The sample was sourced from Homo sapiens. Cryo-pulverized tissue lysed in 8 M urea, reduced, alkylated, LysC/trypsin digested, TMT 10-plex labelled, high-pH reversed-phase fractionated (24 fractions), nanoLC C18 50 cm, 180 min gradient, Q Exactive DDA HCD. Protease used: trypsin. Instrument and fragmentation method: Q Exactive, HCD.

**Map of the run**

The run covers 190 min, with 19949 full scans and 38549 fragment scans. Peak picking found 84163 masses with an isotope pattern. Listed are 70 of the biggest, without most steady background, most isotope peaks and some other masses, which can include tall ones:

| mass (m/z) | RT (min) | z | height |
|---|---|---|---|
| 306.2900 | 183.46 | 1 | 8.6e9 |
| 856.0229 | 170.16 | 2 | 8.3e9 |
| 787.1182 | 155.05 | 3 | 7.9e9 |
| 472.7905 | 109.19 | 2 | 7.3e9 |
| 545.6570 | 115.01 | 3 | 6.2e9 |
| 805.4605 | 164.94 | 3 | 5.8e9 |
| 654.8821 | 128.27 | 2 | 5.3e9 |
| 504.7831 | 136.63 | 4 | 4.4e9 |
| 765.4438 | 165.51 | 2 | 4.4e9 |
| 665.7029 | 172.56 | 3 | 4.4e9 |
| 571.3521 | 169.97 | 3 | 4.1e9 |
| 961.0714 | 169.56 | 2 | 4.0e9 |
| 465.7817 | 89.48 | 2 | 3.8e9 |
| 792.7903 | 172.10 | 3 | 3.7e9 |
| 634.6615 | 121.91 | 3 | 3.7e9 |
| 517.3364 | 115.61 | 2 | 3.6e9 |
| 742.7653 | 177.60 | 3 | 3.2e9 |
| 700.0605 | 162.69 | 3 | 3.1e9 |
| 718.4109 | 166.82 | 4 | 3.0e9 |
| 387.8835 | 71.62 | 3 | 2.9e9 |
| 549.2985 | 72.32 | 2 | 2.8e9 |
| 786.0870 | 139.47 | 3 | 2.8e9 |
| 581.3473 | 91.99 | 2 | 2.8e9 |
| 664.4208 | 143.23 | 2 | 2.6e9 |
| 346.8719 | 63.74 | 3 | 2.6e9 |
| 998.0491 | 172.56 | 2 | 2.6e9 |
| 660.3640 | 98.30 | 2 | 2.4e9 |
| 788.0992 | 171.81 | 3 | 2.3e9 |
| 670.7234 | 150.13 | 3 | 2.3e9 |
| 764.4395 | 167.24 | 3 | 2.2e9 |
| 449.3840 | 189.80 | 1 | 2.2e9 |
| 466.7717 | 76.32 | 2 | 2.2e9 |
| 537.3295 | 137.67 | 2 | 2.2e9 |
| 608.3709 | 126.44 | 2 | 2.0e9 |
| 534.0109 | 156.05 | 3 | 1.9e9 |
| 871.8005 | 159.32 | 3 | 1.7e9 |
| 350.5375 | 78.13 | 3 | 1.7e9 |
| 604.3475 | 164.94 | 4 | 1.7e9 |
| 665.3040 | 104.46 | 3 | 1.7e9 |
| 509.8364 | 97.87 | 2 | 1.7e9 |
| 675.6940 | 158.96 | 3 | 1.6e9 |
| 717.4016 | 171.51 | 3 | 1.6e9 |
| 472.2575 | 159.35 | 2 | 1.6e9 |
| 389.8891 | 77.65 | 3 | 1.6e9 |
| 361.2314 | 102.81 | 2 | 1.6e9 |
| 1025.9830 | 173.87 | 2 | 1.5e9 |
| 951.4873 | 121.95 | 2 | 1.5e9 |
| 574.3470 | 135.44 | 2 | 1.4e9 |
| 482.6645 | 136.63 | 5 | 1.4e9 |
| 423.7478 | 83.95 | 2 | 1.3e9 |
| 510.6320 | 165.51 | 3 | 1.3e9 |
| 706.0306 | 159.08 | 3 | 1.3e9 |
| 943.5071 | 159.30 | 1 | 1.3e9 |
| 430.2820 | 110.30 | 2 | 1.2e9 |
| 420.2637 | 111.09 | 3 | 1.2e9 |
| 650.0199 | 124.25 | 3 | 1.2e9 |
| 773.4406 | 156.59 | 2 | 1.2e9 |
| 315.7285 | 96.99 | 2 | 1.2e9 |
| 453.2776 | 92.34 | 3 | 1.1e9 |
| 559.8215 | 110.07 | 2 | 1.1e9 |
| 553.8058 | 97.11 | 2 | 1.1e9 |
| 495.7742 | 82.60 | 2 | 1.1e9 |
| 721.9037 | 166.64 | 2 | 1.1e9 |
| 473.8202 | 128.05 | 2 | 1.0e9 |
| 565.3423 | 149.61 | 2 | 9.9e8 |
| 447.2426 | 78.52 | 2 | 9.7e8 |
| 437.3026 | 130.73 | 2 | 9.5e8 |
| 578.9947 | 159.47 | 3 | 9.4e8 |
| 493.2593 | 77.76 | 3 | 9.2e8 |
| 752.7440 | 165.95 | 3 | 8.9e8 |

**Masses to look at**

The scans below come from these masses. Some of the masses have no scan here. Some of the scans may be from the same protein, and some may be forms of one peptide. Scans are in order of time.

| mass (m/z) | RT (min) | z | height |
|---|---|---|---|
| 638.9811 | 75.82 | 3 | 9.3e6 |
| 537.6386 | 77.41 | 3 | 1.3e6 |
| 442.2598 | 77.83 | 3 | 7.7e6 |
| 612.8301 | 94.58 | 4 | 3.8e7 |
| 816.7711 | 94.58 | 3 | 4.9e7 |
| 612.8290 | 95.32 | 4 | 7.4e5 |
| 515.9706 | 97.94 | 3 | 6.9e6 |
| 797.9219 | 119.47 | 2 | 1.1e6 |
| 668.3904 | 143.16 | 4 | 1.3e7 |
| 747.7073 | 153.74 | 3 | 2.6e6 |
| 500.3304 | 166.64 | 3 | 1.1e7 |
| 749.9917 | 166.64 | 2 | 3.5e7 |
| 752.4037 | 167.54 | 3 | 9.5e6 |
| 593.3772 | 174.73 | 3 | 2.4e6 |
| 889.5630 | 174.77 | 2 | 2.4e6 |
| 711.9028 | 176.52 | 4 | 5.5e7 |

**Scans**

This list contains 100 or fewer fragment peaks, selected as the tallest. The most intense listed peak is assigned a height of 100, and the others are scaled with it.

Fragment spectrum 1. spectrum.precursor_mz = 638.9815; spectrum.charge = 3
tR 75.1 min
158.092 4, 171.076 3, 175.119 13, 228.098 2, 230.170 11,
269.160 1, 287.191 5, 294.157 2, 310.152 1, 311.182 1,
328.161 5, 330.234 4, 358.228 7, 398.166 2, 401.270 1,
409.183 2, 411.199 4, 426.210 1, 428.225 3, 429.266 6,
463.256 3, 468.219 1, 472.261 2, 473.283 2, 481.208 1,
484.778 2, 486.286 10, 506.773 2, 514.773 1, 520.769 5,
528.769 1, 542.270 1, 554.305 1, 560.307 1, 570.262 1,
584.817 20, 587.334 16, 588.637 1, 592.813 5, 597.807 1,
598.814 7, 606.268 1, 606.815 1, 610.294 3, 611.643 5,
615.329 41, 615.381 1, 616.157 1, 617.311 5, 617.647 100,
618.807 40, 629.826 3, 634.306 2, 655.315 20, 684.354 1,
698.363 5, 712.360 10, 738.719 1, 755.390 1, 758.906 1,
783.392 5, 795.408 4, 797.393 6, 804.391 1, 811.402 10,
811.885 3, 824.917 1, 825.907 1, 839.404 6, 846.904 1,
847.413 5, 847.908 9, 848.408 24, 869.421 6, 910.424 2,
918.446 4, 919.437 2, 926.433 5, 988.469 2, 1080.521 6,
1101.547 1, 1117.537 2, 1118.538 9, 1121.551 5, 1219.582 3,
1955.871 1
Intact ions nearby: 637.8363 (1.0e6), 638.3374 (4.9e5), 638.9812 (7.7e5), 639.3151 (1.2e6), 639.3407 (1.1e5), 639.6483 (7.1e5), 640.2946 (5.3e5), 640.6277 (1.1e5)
Proposed peptide: [TMT6plex]-GAAGEPGRDGVP[Oxidation]GGP[Oxidation]GM[Oxidation]R (confidence 70%)
From: Collagen alpha-1(III) chain (COL3A1, P02461), if the peptide is right
What each peak is: 617.647 = precursor-CH4SO+++; 615.329 = b5; 655.315 = y7-CH4SO; 587.334 = a5; 175.119 = y1; 230.170 = tag ion; 486.286 = b4; 811.402 = y9-CH4SO; 712.360 = b14++; 358.228 = b2; 598.814 = b11++; 429.266 = b3; 1080.521 = b10-NH3; 797.393 = b16++; 520.769 = b9++; 287.191 = b1; 926.433 = y10-CH4SO; 158.092 = y1-NH3; 330.234 = a2; 428.225 = y4-CH4SO; 463.256 = b8++; 398.166 = internal P[Oxidation]GGP[Oxidation]G; 228.098 = internal P[Oxidation]GG; 542.270 = y6-CH4SO; 311.182 = internal PGR; 606.268 = y6; 426.210 = internal PGRD; 401.270 = a3

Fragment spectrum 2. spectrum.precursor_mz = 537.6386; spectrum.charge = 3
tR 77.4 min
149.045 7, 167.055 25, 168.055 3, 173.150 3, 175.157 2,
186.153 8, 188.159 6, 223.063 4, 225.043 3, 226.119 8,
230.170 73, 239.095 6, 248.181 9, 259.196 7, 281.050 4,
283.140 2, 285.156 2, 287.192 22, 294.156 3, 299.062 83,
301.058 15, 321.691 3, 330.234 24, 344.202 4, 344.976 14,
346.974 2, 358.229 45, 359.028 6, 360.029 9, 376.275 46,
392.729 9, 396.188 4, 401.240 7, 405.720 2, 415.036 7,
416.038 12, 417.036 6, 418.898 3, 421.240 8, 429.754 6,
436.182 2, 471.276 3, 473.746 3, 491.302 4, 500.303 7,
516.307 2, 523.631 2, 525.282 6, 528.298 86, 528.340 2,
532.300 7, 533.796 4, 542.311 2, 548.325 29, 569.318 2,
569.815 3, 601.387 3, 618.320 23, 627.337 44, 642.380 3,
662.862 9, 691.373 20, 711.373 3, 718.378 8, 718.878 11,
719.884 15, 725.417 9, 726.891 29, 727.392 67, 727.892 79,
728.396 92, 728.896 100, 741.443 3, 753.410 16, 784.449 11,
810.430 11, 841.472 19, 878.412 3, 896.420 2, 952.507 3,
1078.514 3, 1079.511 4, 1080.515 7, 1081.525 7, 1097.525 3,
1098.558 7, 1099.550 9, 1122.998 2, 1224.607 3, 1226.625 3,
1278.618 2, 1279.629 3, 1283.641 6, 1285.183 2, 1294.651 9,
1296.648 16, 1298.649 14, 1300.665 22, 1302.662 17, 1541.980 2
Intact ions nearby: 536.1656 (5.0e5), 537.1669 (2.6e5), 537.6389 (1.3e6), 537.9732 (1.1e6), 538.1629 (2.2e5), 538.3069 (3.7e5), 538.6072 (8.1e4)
Proposed peptide: [TMT6plex]-GAP[Oxidation]GPQGPRGDK[TMT6plex] (confidence 90%)
From: Collagen alpha-1(III) chain (COL3A1, P02461)
What each peak is: 528.298 = b4; 230.170 = tag ion; 376.275 = y1; 358.229 = b2; 548.325 = y3; 330.234 = a2; 618.320 = b11++; 287.192 = b1; 841.472 = y6-NH3; 753.410 = b6; 810.430 = b7; 784.449 = y5-NH3; 392.729 = y5-NH3++; 725.417 = a6; 662.862 = y11++; 421.240 = y6-NH3++; 500.303 = a4; 401.240 = y5++; 259.196 = a1; 532.300 = b9++; 429.754 = y6++; 491.302 = y2; 396.188 = internal P[Oxidation]GPQ; 344.202 = y4-NH3++; 533.796 = y8-NH3++; 471.276 = b3; 283.140 = internal GPQ; 542.311 = y8++

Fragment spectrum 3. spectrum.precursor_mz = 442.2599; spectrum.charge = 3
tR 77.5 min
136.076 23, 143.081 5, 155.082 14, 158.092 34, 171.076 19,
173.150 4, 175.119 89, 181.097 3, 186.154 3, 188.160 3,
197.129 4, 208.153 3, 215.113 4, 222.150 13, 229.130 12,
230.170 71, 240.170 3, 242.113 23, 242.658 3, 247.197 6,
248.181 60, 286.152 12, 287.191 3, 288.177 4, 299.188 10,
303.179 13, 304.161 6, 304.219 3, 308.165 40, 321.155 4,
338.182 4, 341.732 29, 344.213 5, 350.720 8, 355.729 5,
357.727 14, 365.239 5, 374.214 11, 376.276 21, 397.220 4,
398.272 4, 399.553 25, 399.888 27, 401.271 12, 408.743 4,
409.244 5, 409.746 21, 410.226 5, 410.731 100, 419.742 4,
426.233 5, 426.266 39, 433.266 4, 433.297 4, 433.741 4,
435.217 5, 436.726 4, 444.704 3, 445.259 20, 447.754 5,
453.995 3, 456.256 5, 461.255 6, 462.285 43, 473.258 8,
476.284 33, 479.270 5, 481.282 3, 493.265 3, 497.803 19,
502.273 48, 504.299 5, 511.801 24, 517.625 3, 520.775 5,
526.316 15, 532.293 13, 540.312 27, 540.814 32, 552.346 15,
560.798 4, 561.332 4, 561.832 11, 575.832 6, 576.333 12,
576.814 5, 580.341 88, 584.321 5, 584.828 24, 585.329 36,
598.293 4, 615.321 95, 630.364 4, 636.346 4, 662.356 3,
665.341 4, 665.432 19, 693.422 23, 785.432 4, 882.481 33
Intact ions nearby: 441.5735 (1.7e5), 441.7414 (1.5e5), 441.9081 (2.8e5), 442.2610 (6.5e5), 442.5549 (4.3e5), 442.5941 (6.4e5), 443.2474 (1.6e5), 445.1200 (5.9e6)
Proposed peptide: [TMT6plex]-GRPGLP[Oxidation]GAAGAR (confidence 75%)
From: Collagen alpha-1(III) chain (COL3A1, P02461), if the peptide is right
What each peak is: 615.321 = y7; 175.119 = y1; 580.341 = b4-NH3; 230.170 = tag ion; 502.273 = y6; 308.165 = y7++; 426.266 = b2-NH3; 158.092 = y1-NH3; 476.284 = b8++; 882.481 = y10; 540.814 = b10++ iso1; 540.312 = b10++; 511.801 = b9++; 242.113 = internal P[Oxidation]GA; 693.422 = b5-NH3; 171.076 = internal P[Oxidation]G; 155.082 = internal PG; 303.179 = y3; 222.150 = b2++; 229.130 = y2-NH3; 286.152 = y3-NH3; 374.214 = y4; 299.188 = b4++; 575.832 = b11++; 143.081 = internal AA; 355.729 = b5++; 785.432 = y9; 598.293 = y7-NH3; 287.191 = b1

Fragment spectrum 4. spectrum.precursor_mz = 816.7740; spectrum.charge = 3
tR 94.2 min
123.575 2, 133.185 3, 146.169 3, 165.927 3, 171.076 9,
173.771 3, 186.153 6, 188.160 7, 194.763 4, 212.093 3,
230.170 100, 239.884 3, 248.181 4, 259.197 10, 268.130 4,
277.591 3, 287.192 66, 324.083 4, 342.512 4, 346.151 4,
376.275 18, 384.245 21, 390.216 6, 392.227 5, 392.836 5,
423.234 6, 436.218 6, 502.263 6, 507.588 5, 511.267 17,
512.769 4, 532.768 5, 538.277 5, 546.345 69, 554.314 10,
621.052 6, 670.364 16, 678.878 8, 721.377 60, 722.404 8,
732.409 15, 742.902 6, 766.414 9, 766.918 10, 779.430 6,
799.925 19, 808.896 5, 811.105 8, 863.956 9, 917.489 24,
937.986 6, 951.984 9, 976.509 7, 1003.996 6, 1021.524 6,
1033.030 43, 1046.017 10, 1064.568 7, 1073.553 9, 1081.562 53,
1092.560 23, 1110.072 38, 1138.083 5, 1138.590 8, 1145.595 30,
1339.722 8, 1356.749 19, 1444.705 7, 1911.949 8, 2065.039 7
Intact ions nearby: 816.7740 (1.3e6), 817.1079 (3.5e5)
Proposed peptide: [TMT6plex]-GPP[Oxidation]GPAGANGAP[Oxidation]GLRGGAGEP[Oxidation]GK[TMT6plex] (confidence 75%)
From: Collagen alpha-1(III) chain (COL3A1, P02461), if the peptide is right
What each peak is: 230.170 = tag ion; 546.345 = y3; 287.192 = b1; 721.377 = y22+++; 1081.562 = y22++; 1033.030 = y21++; 917.489 = y8; 1092.560 = b11; 384.245 = b2; 1356.749 = y12; 799.925 = y15++; 376.275 = y1; 670.364 = y12-NH3++; 732.409 = y5; 766.918 = b15++ iso1; 554.314 = b4; 259.197 = a1; 171.076 = internal P[Oxidation]G; 766.414 = b15++; 951.984 = b20++; 863.956 = y17++; 1339.722 = y12-NH3; 722.404 = b6; 678.878 = y12++; 1064.568 = a11; 976.509 = y20++; 779.430 = b7; 1021.524 = b10; 742.902 = y14++; 436.218 = internal PP[Oxidation]GPA; 268.130 = internal PP[Oxidation]G

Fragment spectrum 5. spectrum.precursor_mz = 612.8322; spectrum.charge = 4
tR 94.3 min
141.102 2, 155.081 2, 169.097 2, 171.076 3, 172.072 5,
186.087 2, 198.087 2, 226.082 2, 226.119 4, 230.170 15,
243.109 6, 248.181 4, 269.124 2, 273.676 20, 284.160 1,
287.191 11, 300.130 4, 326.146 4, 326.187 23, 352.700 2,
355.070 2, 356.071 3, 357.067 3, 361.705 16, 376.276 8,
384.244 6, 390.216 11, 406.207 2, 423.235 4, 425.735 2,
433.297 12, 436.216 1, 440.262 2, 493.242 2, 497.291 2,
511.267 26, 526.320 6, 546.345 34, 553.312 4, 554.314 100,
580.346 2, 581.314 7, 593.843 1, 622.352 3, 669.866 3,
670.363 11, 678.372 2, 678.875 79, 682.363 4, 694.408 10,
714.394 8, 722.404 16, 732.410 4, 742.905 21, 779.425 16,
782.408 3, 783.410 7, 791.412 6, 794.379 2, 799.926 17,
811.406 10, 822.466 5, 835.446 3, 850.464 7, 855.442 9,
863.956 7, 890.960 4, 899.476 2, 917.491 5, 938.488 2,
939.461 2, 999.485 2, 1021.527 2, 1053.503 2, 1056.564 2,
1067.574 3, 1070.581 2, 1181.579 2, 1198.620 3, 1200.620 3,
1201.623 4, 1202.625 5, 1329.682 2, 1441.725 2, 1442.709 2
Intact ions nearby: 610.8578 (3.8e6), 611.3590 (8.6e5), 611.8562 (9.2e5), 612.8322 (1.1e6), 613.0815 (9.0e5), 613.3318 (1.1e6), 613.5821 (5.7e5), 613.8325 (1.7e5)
Proposed peptide: [TMT6plex]-GPP[Oxidation]GPAGANGAP[Oxidation]GLRGGAGEP[Oxidation]GK[TMT6plex] (confidence 90%)
From: Collagen alpha-1(III) chain (COL3A1, P02461)
What each peak is: 554.314 = b4; 678.875 = y12++; 546.345 = y3; 742.905 = y14++; 273.676 = y3++; 799.926 = y15++; 779.425 = b7; 722.404 = b6; 230.170 = tag ion; 433.297 = y2; 287.191 = b1; 670.363 = y12-NH3++; 694.408 = a6; 855.442 = y17-NH3++; 714.394 = y13++; 376.276 = y1; 863.956 = y17++; 850.464 = b8; 526.320 = a4; 243.109 = internal GAN; 384.244 = b2; 791.412 = y15-NH3++; 172.072 = internal NG; 917.491 = y8; 822.466 = a8; 300.130 = internal GANG; 890.960 = y18-NH3++; 226.119 = internal GPA; 732.410 = y5; 669.866 = y12-H2O++; 171.076 = internal P[Oxidation]G; 622.352 = y11++; 835.446 = y16++; 899.476 = y18++; 440.262 = internal P[Oxidation]GLR; 497.291 = b3; 155.081 = internal GP; 169.097 = internal PA; 141.102 = internal PA-CO; 1056.564 = y9-NH3; 1021.527 = b10; 186.087 = internal AN; 493.242 = internal PP[Oxidation]GPAG; 284.160 = internal P[Oxidation]GL; 593.843 = y10++; 436.216 = internal PP[Oxidation]GPA

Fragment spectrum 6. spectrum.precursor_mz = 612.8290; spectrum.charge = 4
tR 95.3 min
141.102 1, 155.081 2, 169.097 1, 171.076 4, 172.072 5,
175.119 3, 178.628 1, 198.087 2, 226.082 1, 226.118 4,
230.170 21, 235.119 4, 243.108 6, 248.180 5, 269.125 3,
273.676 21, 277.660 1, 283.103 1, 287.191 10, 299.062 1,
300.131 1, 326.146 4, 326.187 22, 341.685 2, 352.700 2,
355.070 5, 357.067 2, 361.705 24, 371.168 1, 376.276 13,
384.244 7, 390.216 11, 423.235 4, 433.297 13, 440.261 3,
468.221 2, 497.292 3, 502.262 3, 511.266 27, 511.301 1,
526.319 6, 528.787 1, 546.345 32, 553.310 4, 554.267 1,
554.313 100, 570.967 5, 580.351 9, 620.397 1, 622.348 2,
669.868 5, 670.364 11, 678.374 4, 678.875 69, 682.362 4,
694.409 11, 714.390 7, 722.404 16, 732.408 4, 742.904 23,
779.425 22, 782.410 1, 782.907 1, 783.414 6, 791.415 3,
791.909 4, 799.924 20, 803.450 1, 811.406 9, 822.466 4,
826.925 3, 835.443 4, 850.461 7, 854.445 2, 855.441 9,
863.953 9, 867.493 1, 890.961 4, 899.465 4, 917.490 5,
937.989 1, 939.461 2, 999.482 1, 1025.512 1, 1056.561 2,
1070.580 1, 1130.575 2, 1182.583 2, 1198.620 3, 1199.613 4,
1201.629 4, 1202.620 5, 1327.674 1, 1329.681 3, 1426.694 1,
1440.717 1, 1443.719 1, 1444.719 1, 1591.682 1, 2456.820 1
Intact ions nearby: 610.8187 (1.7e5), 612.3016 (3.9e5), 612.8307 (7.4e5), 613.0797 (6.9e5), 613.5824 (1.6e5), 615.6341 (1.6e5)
Same precursor as scan 5. The peaks in common include scan 5's y11++, y12++, y13++, y14++, y15++, y16++, y17++ and y18++.
Proposed peptide: [TMT6plex]-GPP[Oxidation]GPAGANGAP[Oxidation]GLRGGAGEP[Oxidation]GK[TMT6plex] (confidence 90%)
From: Collagen alpha-1(III) chain (COL3A1, P02461)
What each peak is: 554.313 = b4; 678.875 = y12++; 546.345 = y3; 742.904 = y14++; 779.425 = b7; 273.676 = y3++; 230.170 = tag ion; 799.924 = y15++; 722.404 = b6; 376.276 = y1; 433.297 = y2; 694.409 = a6; 670.364 = y12-NH3++; 287.191 = b1; 855.441 = y17-NH3++; 863.953 = y17++; 384.244 = b2; 850.461 = b8; 714.390 = y13++; 243.108 = internal GAN; 526.319 = a4; 172.072 = internal NG; 917.490 = y8; 669.868 = y12-H2O++; 171.076 = internal P[Oxidation]G; 890.961 = y18-NH3++; 822.466 = a8; 226.118 = internal GPA; 732.408 = y5; 899.465 = y18++; 835.443 = y16++; 440.261 = internal P[Oxidation]GLR; 791.415 = y15-NH3++; 497.292 = b3; 826.925 = y16-NH3++; 622.348 = y11++; 1056.561 = y9-NH3; 155.081 = internal GP; 468.221 = internal PAGANG; 141.102 = internal PA-CO; 169.097 = internal PA; 300.131 = internal GANG; 803.450 = y6; 528.787 = y9-NH3++

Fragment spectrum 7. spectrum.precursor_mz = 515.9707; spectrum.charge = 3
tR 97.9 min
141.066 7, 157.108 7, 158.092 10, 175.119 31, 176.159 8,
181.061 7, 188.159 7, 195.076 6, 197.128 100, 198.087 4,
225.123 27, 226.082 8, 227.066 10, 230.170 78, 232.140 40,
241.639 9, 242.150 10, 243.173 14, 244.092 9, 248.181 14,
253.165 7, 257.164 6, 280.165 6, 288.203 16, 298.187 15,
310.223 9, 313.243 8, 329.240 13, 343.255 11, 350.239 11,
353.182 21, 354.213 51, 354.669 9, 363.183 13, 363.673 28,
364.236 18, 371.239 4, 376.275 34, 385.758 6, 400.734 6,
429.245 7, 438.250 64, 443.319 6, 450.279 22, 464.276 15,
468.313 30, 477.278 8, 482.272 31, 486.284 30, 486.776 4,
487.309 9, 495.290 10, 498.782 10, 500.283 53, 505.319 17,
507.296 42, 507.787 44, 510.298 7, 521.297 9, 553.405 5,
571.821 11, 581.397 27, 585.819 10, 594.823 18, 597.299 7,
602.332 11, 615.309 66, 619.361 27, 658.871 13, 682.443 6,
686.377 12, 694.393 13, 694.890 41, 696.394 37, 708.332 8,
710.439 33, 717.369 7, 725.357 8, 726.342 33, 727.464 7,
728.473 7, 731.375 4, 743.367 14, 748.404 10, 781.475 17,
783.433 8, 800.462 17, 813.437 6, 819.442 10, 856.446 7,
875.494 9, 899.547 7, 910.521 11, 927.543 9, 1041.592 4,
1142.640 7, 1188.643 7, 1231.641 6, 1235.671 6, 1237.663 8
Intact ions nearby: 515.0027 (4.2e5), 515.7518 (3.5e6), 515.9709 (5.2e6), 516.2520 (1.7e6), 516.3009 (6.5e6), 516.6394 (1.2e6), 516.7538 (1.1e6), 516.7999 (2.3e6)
Proposed peptide: [TMT6plex]-VRIEAENEK[TMT6plex] (confidence 99%)
From: Isoform 1 of Fragile X messenger ribonucleoprotein 1 (FMR1, Q06787-2) (or a close relative)
What each peak is: 230.170 = tag ion; 376.275 = y1; 710.439 = b4-NH3; 468.313 = b2-NH3; 619.361 = y3; 581.397 = b3-NH3; 364.236 = b4++; 781.475 = b5-NH3; 505.319 = y2; 464.276 = b6++; 243.173 = b2++; 329.240 = b1; 910.521 = b6-NH3; 602.332 = y3-NH3; 819.442 = y5; 748.404 = y4; 585.819 = b8++; 927.543 = b6; 521.297 = b7++; 487.309 = y2-H2O; 510.298 = precursor-NH3+++; 253.165 = y2++; 899.547 = a6; 727.464 = b4; 1041.592 = b7; 731.375 = y4-NH3

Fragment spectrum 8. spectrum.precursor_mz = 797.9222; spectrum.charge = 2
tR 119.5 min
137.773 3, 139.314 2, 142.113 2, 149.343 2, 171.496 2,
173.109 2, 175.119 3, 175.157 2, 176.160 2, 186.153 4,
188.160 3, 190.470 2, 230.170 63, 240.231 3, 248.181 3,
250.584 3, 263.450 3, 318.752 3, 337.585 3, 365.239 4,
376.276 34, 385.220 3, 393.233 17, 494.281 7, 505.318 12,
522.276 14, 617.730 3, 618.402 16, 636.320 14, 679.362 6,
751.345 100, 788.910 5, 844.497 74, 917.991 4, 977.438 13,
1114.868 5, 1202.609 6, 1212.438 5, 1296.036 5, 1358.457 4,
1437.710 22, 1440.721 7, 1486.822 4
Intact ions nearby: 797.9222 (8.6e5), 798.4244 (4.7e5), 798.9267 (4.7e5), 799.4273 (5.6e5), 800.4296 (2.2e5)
Proposed peptide: [TMT6plex]-YENDPELEK[TMT6plex] (confidence 99%)
From: Acireductone dioxygenase (ADI1, Q9BV57)
What each peak is: 751.345 = b4; 844.497 = y5; 230.170 = tag ion; 376.276 = y1; 393.233 = b1; 618.402 = y3; 522.276 = b2; 636.320 = b3; 977.438 = b6; 505.318 = y2; 494.281 = a2; 1202.609 = y8; 788.910 = precursor-H2O++; 365.239 = a1

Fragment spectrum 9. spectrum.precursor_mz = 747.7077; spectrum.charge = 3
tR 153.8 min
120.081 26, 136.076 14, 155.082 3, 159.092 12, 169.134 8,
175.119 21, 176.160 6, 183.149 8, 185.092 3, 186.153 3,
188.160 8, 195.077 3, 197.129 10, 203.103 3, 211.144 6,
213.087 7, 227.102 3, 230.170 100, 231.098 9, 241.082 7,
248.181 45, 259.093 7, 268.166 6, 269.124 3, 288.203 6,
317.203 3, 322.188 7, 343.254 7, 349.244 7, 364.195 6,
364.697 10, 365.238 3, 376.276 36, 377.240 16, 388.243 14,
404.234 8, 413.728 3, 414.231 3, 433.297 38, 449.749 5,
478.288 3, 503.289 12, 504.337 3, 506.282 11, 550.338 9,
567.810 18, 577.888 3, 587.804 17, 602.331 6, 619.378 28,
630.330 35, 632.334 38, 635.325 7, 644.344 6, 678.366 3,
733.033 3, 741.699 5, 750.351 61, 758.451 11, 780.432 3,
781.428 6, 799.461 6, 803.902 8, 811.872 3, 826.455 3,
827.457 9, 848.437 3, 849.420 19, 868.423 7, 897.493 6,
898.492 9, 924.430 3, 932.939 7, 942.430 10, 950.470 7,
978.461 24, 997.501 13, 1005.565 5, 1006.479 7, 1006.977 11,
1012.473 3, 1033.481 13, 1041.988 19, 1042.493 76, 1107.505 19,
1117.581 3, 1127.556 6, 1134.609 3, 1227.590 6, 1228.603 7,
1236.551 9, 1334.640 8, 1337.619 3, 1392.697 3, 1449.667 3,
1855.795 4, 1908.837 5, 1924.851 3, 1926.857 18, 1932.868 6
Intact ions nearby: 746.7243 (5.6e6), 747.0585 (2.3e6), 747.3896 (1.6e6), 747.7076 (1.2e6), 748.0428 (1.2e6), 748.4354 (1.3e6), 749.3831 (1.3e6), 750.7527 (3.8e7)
Proposed peptide: [TMT6plex]-FEEDVEEETERWGK[TMT6plex] (confidence 99%)
From: Anion exchange protein 2 (SLC4A2, P04920) (or a close relative)
What each peak is: 230.170 = tag ion; 750.351 = b4; 632.334 = y8++; 433.297 = y2; 376.276 = y1; 619.378 = y3; 120.081 = imm. F; 978.461 = b6; 849.420 = b5; 1107.505 = b7; 567.810 = y7++; 377.240 = b1; 388.243 = y4++; 503.289 = y6++; 159.092 = imm. W; 506.282 = b2; 758.451 = y4-NH3; 1236.551 = b8; 803.902 = y11++; 932.939 = y13++; 349.244 = a1; 635.325 = b3; 950.470 = a6; 868.423 = y12++; 741.699 = precursor-H2O+++; 1005.565 = y6; 478.288 = a2; 1392.697 = y9; 811.872 = b11++; 1134.609 = y7; 1117.581 = y7-NH3

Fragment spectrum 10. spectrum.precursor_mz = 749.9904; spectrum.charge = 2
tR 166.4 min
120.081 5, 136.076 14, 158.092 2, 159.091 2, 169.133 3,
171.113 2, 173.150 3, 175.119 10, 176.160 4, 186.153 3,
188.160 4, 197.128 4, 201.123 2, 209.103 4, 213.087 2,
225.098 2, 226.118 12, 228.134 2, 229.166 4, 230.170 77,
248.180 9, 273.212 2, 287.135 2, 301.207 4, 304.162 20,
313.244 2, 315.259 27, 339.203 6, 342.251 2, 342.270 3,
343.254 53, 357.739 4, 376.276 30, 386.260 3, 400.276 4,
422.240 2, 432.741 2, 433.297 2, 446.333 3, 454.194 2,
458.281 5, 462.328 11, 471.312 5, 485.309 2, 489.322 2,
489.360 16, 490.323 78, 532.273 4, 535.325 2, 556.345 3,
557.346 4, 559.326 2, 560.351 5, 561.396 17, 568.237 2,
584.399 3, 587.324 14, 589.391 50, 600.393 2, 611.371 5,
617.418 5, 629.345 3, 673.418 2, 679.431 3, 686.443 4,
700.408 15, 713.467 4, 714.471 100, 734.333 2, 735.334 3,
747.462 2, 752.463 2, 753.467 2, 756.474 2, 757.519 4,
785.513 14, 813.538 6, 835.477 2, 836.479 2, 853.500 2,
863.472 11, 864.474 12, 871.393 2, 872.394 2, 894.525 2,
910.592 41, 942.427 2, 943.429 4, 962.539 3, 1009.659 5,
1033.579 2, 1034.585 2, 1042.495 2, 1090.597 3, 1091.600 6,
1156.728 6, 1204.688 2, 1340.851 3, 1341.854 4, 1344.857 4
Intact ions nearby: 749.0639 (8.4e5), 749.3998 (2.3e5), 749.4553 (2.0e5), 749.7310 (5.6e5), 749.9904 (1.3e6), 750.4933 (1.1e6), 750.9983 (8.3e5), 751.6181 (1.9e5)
Proposed peptide: [TMT6plex]-IFVPVPQLK[TMT6plex] (confidence 99%)
From: Small ribosomal subunit protein eS7 (RPS7, P62081)
What each peak is: 714.471 = y4; 490.323 = b2; 230.170 = tag ion; 343.254 = b1; 589.391 = b3; 910.592 = y6; 376.276 = y1; 315.259 = a1; 561.396 = a3; 489.360 = y2; 785.513 = b5; 226.118 = internal PQ; 462.328 = a2; 339.203 = internal PQL; 813.538 = y5; 1156.728 = y8; 1009.659 = y7; 617.418 = y3; 120.081 = imm. F; 197.128 = internal VP; 686.443 = b4; 757.519 = a5; 357.739 = y4++; 169.133 = internal VP-CO; 600.393 = y3-NH3; 422.240 = internal PVPQ; 535.325 = internal PVPQL

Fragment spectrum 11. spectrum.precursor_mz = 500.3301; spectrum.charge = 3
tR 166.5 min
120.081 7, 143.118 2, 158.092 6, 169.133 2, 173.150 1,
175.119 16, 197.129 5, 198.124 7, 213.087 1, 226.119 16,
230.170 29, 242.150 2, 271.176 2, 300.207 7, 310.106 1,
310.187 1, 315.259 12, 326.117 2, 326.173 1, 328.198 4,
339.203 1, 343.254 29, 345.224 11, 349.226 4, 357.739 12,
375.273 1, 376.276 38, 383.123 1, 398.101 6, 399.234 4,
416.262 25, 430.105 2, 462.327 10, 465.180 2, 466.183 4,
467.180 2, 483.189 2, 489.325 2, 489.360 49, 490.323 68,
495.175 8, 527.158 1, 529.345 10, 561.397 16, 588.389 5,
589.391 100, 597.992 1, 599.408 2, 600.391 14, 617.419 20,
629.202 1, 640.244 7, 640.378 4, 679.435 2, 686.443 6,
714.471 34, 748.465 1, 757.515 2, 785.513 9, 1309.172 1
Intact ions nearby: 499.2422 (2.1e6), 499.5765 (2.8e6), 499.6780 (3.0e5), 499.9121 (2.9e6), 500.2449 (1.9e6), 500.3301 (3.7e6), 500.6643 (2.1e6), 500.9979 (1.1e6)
Same neutral mass as scan 10, in a different charge state and at about the same time. Shared peaks include that scan's b3, b4, b5, y1, y2, y3, y4 and y4++.
Proposed peptide: [TMT6plex]-IFVPVPQLK[TMT6plex] (confidence 99%)
From: Small ribosomal subunit protein eS7 (RPS7, P62081)
What each peak is: 589.391 = b3; 490.323 = b2; 489.360 = y2; 376.276 = y1; 714.471 = y4; 230.170 = tag ion; 343.254 = b1; 617.419 = y3; 226.119 = internal PQ; 561.397 = a3; 600.391 = y3-NH3; 357.739 = y4++; 315.259 = a1; 462.327 = a2; 785.513 = b5; 198.124 = internal PQ-CO; 120.081 = imm. F; 686.443 = b4; 197.129 = internal VP; 349.226 = y4-NH3++; 169.133 = internal VP-CO; 757.515 = a5; 242.150 = internal QL; 599.408 = y3-H2O; 339.203 = internal PQL

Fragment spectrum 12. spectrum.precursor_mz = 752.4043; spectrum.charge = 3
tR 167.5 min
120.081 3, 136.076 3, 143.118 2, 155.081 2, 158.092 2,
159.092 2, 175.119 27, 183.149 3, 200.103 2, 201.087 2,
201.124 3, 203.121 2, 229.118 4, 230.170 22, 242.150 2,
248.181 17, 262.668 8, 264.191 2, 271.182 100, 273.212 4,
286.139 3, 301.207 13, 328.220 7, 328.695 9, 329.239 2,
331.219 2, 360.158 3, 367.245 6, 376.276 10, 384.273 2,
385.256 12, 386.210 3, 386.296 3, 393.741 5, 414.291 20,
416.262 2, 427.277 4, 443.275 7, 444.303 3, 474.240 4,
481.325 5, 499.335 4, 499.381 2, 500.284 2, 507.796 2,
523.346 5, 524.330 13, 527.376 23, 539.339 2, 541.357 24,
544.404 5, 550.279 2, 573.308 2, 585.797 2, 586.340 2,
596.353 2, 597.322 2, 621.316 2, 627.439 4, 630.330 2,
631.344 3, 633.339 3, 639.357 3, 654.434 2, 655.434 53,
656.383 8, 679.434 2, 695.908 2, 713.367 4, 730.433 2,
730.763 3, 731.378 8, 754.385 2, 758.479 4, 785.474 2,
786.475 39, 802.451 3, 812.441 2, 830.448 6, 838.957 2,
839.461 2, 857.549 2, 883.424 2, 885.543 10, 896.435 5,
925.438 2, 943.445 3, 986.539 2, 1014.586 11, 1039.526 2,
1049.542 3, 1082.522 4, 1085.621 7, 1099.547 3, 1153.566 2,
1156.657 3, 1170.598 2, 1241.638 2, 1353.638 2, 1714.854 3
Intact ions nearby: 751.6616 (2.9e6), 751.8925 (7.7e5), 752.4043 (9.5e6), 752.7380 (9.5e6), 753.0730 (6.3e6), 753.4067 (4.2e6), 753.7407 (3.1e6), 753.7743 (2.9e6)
Proposed peptide: [TMT6plex]-ALLQMVEAAGAAEDDPLRR (confidence 99%)
From: Anion exchange protein 2 (SLC4A2, P04920)
What each peak is: 271.182 = y4++; 655.434 = b4; 786.475 = b5; 175.119 = y1; 541.357 = y4; 527.376 = b3; 230.170 = tag ion; 414.291 = b2; 301.207 = b1; 524.330 = y4-NH3; 1014.586 = b7; 885.543 = b6; 328.695 = y5++; 262.668 = y4-NH3++; 656.383 = y5; 1085.621 = b8; 367.245 = internal PLR; 523.346 = y4-H2O; 627.439 = a4; 273.212 = a1; 229.118 = internal VE; 758.479 = a5; 427.277 = y3-NH3; 1082.522 = y10-NH3; 1714.854 = b15; 1156.657 = b9; 639.357 = y5-NH3; 386.210 = y6++; 386.296 = a2; 444.303 = y3; 360.158 = internal MVE; 201.124 = internal VE-CO; 1099.547 = y10; 200.103 = internal AAG; 158.092 = y1-NH3; 621.316 = y12++; 857.549 = a6; 550.279 = y10++; 201.087 = internal EA; 242.150 = internal LQ; 754.385 = y6-NH3; 331.219 = y2; 883.424 = y7-NH3; 1353.638 = y13-NH3; 585.797 = y11++; 499.381 = a3; 1153.566 = y11-NH3

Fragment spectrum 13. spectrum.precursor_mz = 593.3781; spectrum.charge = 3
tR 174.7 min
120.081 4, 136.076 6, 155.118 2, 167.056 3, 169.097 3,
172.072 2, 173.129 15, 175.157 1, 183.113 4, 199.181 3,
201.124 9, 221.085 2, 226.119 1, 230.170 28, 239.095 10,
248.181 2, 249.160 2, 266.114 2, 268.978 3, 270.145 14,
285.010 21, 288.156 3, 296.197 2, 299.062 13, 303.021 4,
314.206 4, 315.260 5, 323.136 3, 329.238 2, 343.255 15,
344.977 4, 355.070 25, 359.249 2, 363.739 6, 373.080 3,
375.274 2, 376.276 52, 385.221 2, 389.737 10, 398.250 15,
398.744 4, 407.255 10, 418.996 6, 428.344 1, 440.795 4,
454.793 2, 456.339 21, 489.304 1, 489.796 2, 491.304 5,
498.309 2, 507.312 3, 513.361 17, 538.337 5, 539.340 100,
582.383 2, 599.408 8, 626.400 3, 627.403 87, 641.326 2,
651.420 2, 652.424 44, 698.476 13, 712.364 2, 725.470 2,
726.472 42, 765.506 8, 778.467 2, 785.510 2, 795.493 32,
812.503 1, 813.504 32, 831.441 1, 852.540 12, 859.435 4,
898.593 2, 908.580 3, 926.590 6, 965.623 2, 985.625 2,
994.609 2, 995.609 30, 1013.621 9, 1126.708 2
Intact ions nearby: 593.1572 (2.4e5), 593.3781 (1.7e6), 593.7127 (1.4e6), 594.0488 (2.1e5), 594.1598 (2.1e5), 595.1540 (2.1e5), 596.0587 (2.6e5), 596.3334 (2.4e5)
Proposed peptide: [TMT6plex]-LLGNVSLSLLYK[TMT6plex] (confidence 99%)
From: Interferon-induced protein 44-like (IFI44L, Q53G44)
What each peak is: 539.340 = y2; 627.403 = b4; 376.276 = y1; 652.424 = y3; 726.472 = b5; 813.504 = b6; 795.493 = b6-H2O; 995.609 = b8-H2O; 230.170 = tag ion; 456.339 = b2; 513.361 = b3; 343.255 = b1; 173.129 = internal SL-CO; 270.145 = internal SLS-H2O; 698.476 = a5; 852.540 = y5; 1013.621 = b8; 201.124 = internal SL; 765.506 = y4; 599.408 = a4; 136.076 = imm. Y; 926.590 = b7; 315.260 = a1; 183.113 = internal SL-H2O; 314.206 = internal LSL; 288.156 = internal SLS; 908.580 = b7-H2O; 898.593 = a7; 985.625 = a8; 965.623 = y6; 296.197 = internal LSL-H2O; 172.072 = internal GN; 359.249 = y1-NH3; 1126.708 = b9; 785.510 = a6; 428.344 = a2

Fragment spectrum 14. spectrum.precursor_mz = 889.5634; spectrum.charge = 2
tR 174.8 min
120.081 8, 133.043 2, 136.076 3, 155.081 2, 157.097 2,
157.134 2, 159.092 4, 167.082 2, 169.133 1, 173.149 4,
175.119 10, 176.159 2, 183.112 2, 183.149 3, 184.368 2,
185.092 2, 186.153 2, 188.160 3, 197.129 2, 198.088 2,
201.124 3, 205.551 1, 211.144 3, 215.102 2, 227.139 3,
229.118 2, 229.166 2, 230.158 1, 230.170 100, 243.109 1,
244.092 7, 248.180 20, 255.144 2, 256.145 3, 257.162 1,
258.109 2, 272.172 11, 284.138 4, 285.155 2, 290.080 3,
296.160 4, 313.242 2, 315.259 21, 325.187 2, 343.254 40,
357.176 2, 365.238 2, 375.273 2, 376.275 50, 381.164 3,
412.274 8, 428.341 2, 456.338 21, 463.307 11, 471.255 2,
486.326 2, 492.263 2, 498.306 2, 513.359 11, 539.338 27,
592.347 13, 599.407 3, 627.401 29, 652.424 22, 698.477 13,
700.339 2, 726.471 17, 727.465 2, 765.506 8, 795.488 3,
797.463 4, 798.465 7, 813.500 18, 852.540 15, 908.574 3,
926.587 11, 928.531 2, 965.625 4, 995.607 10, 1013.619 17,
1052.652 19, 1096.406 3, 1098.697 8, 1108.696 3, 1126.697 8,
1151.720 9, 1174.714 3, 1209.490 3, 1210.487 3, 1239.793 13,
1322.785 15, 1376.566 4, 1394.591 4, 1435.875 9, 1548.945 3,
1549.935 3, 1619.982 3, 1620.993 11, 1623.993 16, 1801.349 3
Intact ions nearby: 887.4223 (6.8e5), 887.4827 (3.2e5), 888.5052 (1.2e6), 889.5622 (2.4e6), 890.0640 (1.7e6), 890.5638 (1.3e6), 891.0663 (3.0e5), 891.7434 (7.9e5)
The same neutral mass as scan 13, at another charge and at about the same time. Shared peaks include that scan's b8, b9, y1, y2, y3, y4, y5 and y6.
Proposed peptide: [TMT6plex]-LLGNVSLSLLYK[TMT6plex] (confidence 99%)
From: Interferon-induced protein 44-like (IFI44L, Q53G44)
What each peak is: 230.170 = tag ion; 376.275 = y1; 343.254 = b1; 627.401 = b4; 539.338 = y2; 652.424 = y3; 456.338 = b2; 315.259 = a1; 1052.652 = y7; 813.500 = b6; 1013.619 = b8; 726.471 = b5; 852.540 = y5; 1322.785 = y10; 1239.793 = b10; 698.477 = a5; 513.359 = b3; 926.587 = b7; 995.607 = b8-H2O; 1435.875 = y11; 1151.720 = y8; 1126.697 = b9; 765.506 = y4; 965.625 = y6; 599.407 = a4; 136.076 = imm. Y; 1108.696 = b9-H2O; 908.574 = b7-H2O; 795.488 = b6-H2O; 201.124 = internal SL; 428.341 = a2; 285.155 = internal LGN; 183.112 = internal SL-H2O

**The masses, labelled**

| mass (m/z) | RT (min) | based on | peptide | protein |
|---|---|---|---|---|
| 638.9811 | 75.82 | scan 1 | [TMT6plex]-GAAGEPGRDGVP[Oxidation]GGP[Oxidation]GM[Oxidation]R (uncertain) | COL3A1, if the peptide is right |
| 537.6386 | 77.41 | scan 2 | [TMT6plex]-GAP[Oxidation]GPQGPRGDK[TMT6plex] | COL3A1 |
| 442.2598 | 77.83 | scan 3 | [TMT6plex]-GRPGLP[Oxidation]GAAGAR (uncertain) | COL3A1, if the peptide is right |
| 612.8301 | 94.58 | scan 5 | [TMT6plex]-GPP[Oxidation]GPAGANGAP[Oxidation]GLRGGAGEP[Oxidation]GK[TMT6plex] | COL3A1 |
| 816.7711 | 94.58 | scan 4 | [TMT6plex]-GPP[Oxidation]GPAGANGAP[Oxidation]GLRGGAGEP[Oxidation]GK[TMT6plex] (uncertain) | COL3A1, if the peptide is right |
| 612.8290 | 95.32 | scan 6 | [TMT6plex]-GPP[Oxidation]GPAGANGAP[Oxidation]GLRGGAGEP[Oxidation]GK[TMT6plex] | COL3A1 |
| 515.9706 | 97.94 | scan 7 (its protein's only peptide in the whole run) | [TMT6plex]-VRIEAENEK[TMT6plex] | FMR1 (or a close relative) (rests on one peptide) |
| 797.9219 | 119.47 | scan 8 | [TMT6plex]-YENDPELEK[TMT6plex] | ADI1 |
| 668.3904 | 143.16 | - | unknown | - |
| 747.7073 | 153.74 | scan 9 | [TMT6plex]-FEEDVEEETERWGK[TMT6plex] | SLC4A2 (or a close relative) |
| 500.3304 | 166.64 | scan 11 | [TMT6plex]-IFVPVPQLK[TMT6plex] | RPS7 |
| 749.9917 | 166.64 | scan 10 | [TMT6plex]-IFVPVPQLK[TMT6plex] | RPS7 |
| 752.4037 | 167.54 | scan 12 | [TMT6plex]-ALLQMVEAAGAAEDDPLRR | SLC4A2 |
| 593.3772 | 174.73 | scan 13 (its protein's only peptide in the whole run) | [TMT6plex]-LLGNVSLSLLYK[TMT6plex] | IFI44L (rests on one peptide) |
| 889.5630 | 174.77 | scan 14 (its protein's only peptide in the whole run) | [TMT6plex]-LLGNVSLSLLYK[TMT6plex] | IFI44L (rests on one peptide) |
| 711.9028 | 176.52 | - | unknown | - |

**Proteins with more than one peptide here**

- Scans 2, 5 and 6: 2 peptides of Collagen alpha-1(III) chain (COL3A1, P02461). These scans cover residues 414-436 and 1083-1094 of its 1466 residues. Scans 1, 3 and 4 may belong here too.
- Scans 9 and 12: 2 peptides of Anion exchange protein 2 (SLC4A2, P04920). These scans cover residues 349-362 and 659-677 of its 1241 residues. 1 of the peptides could also come from a close relative.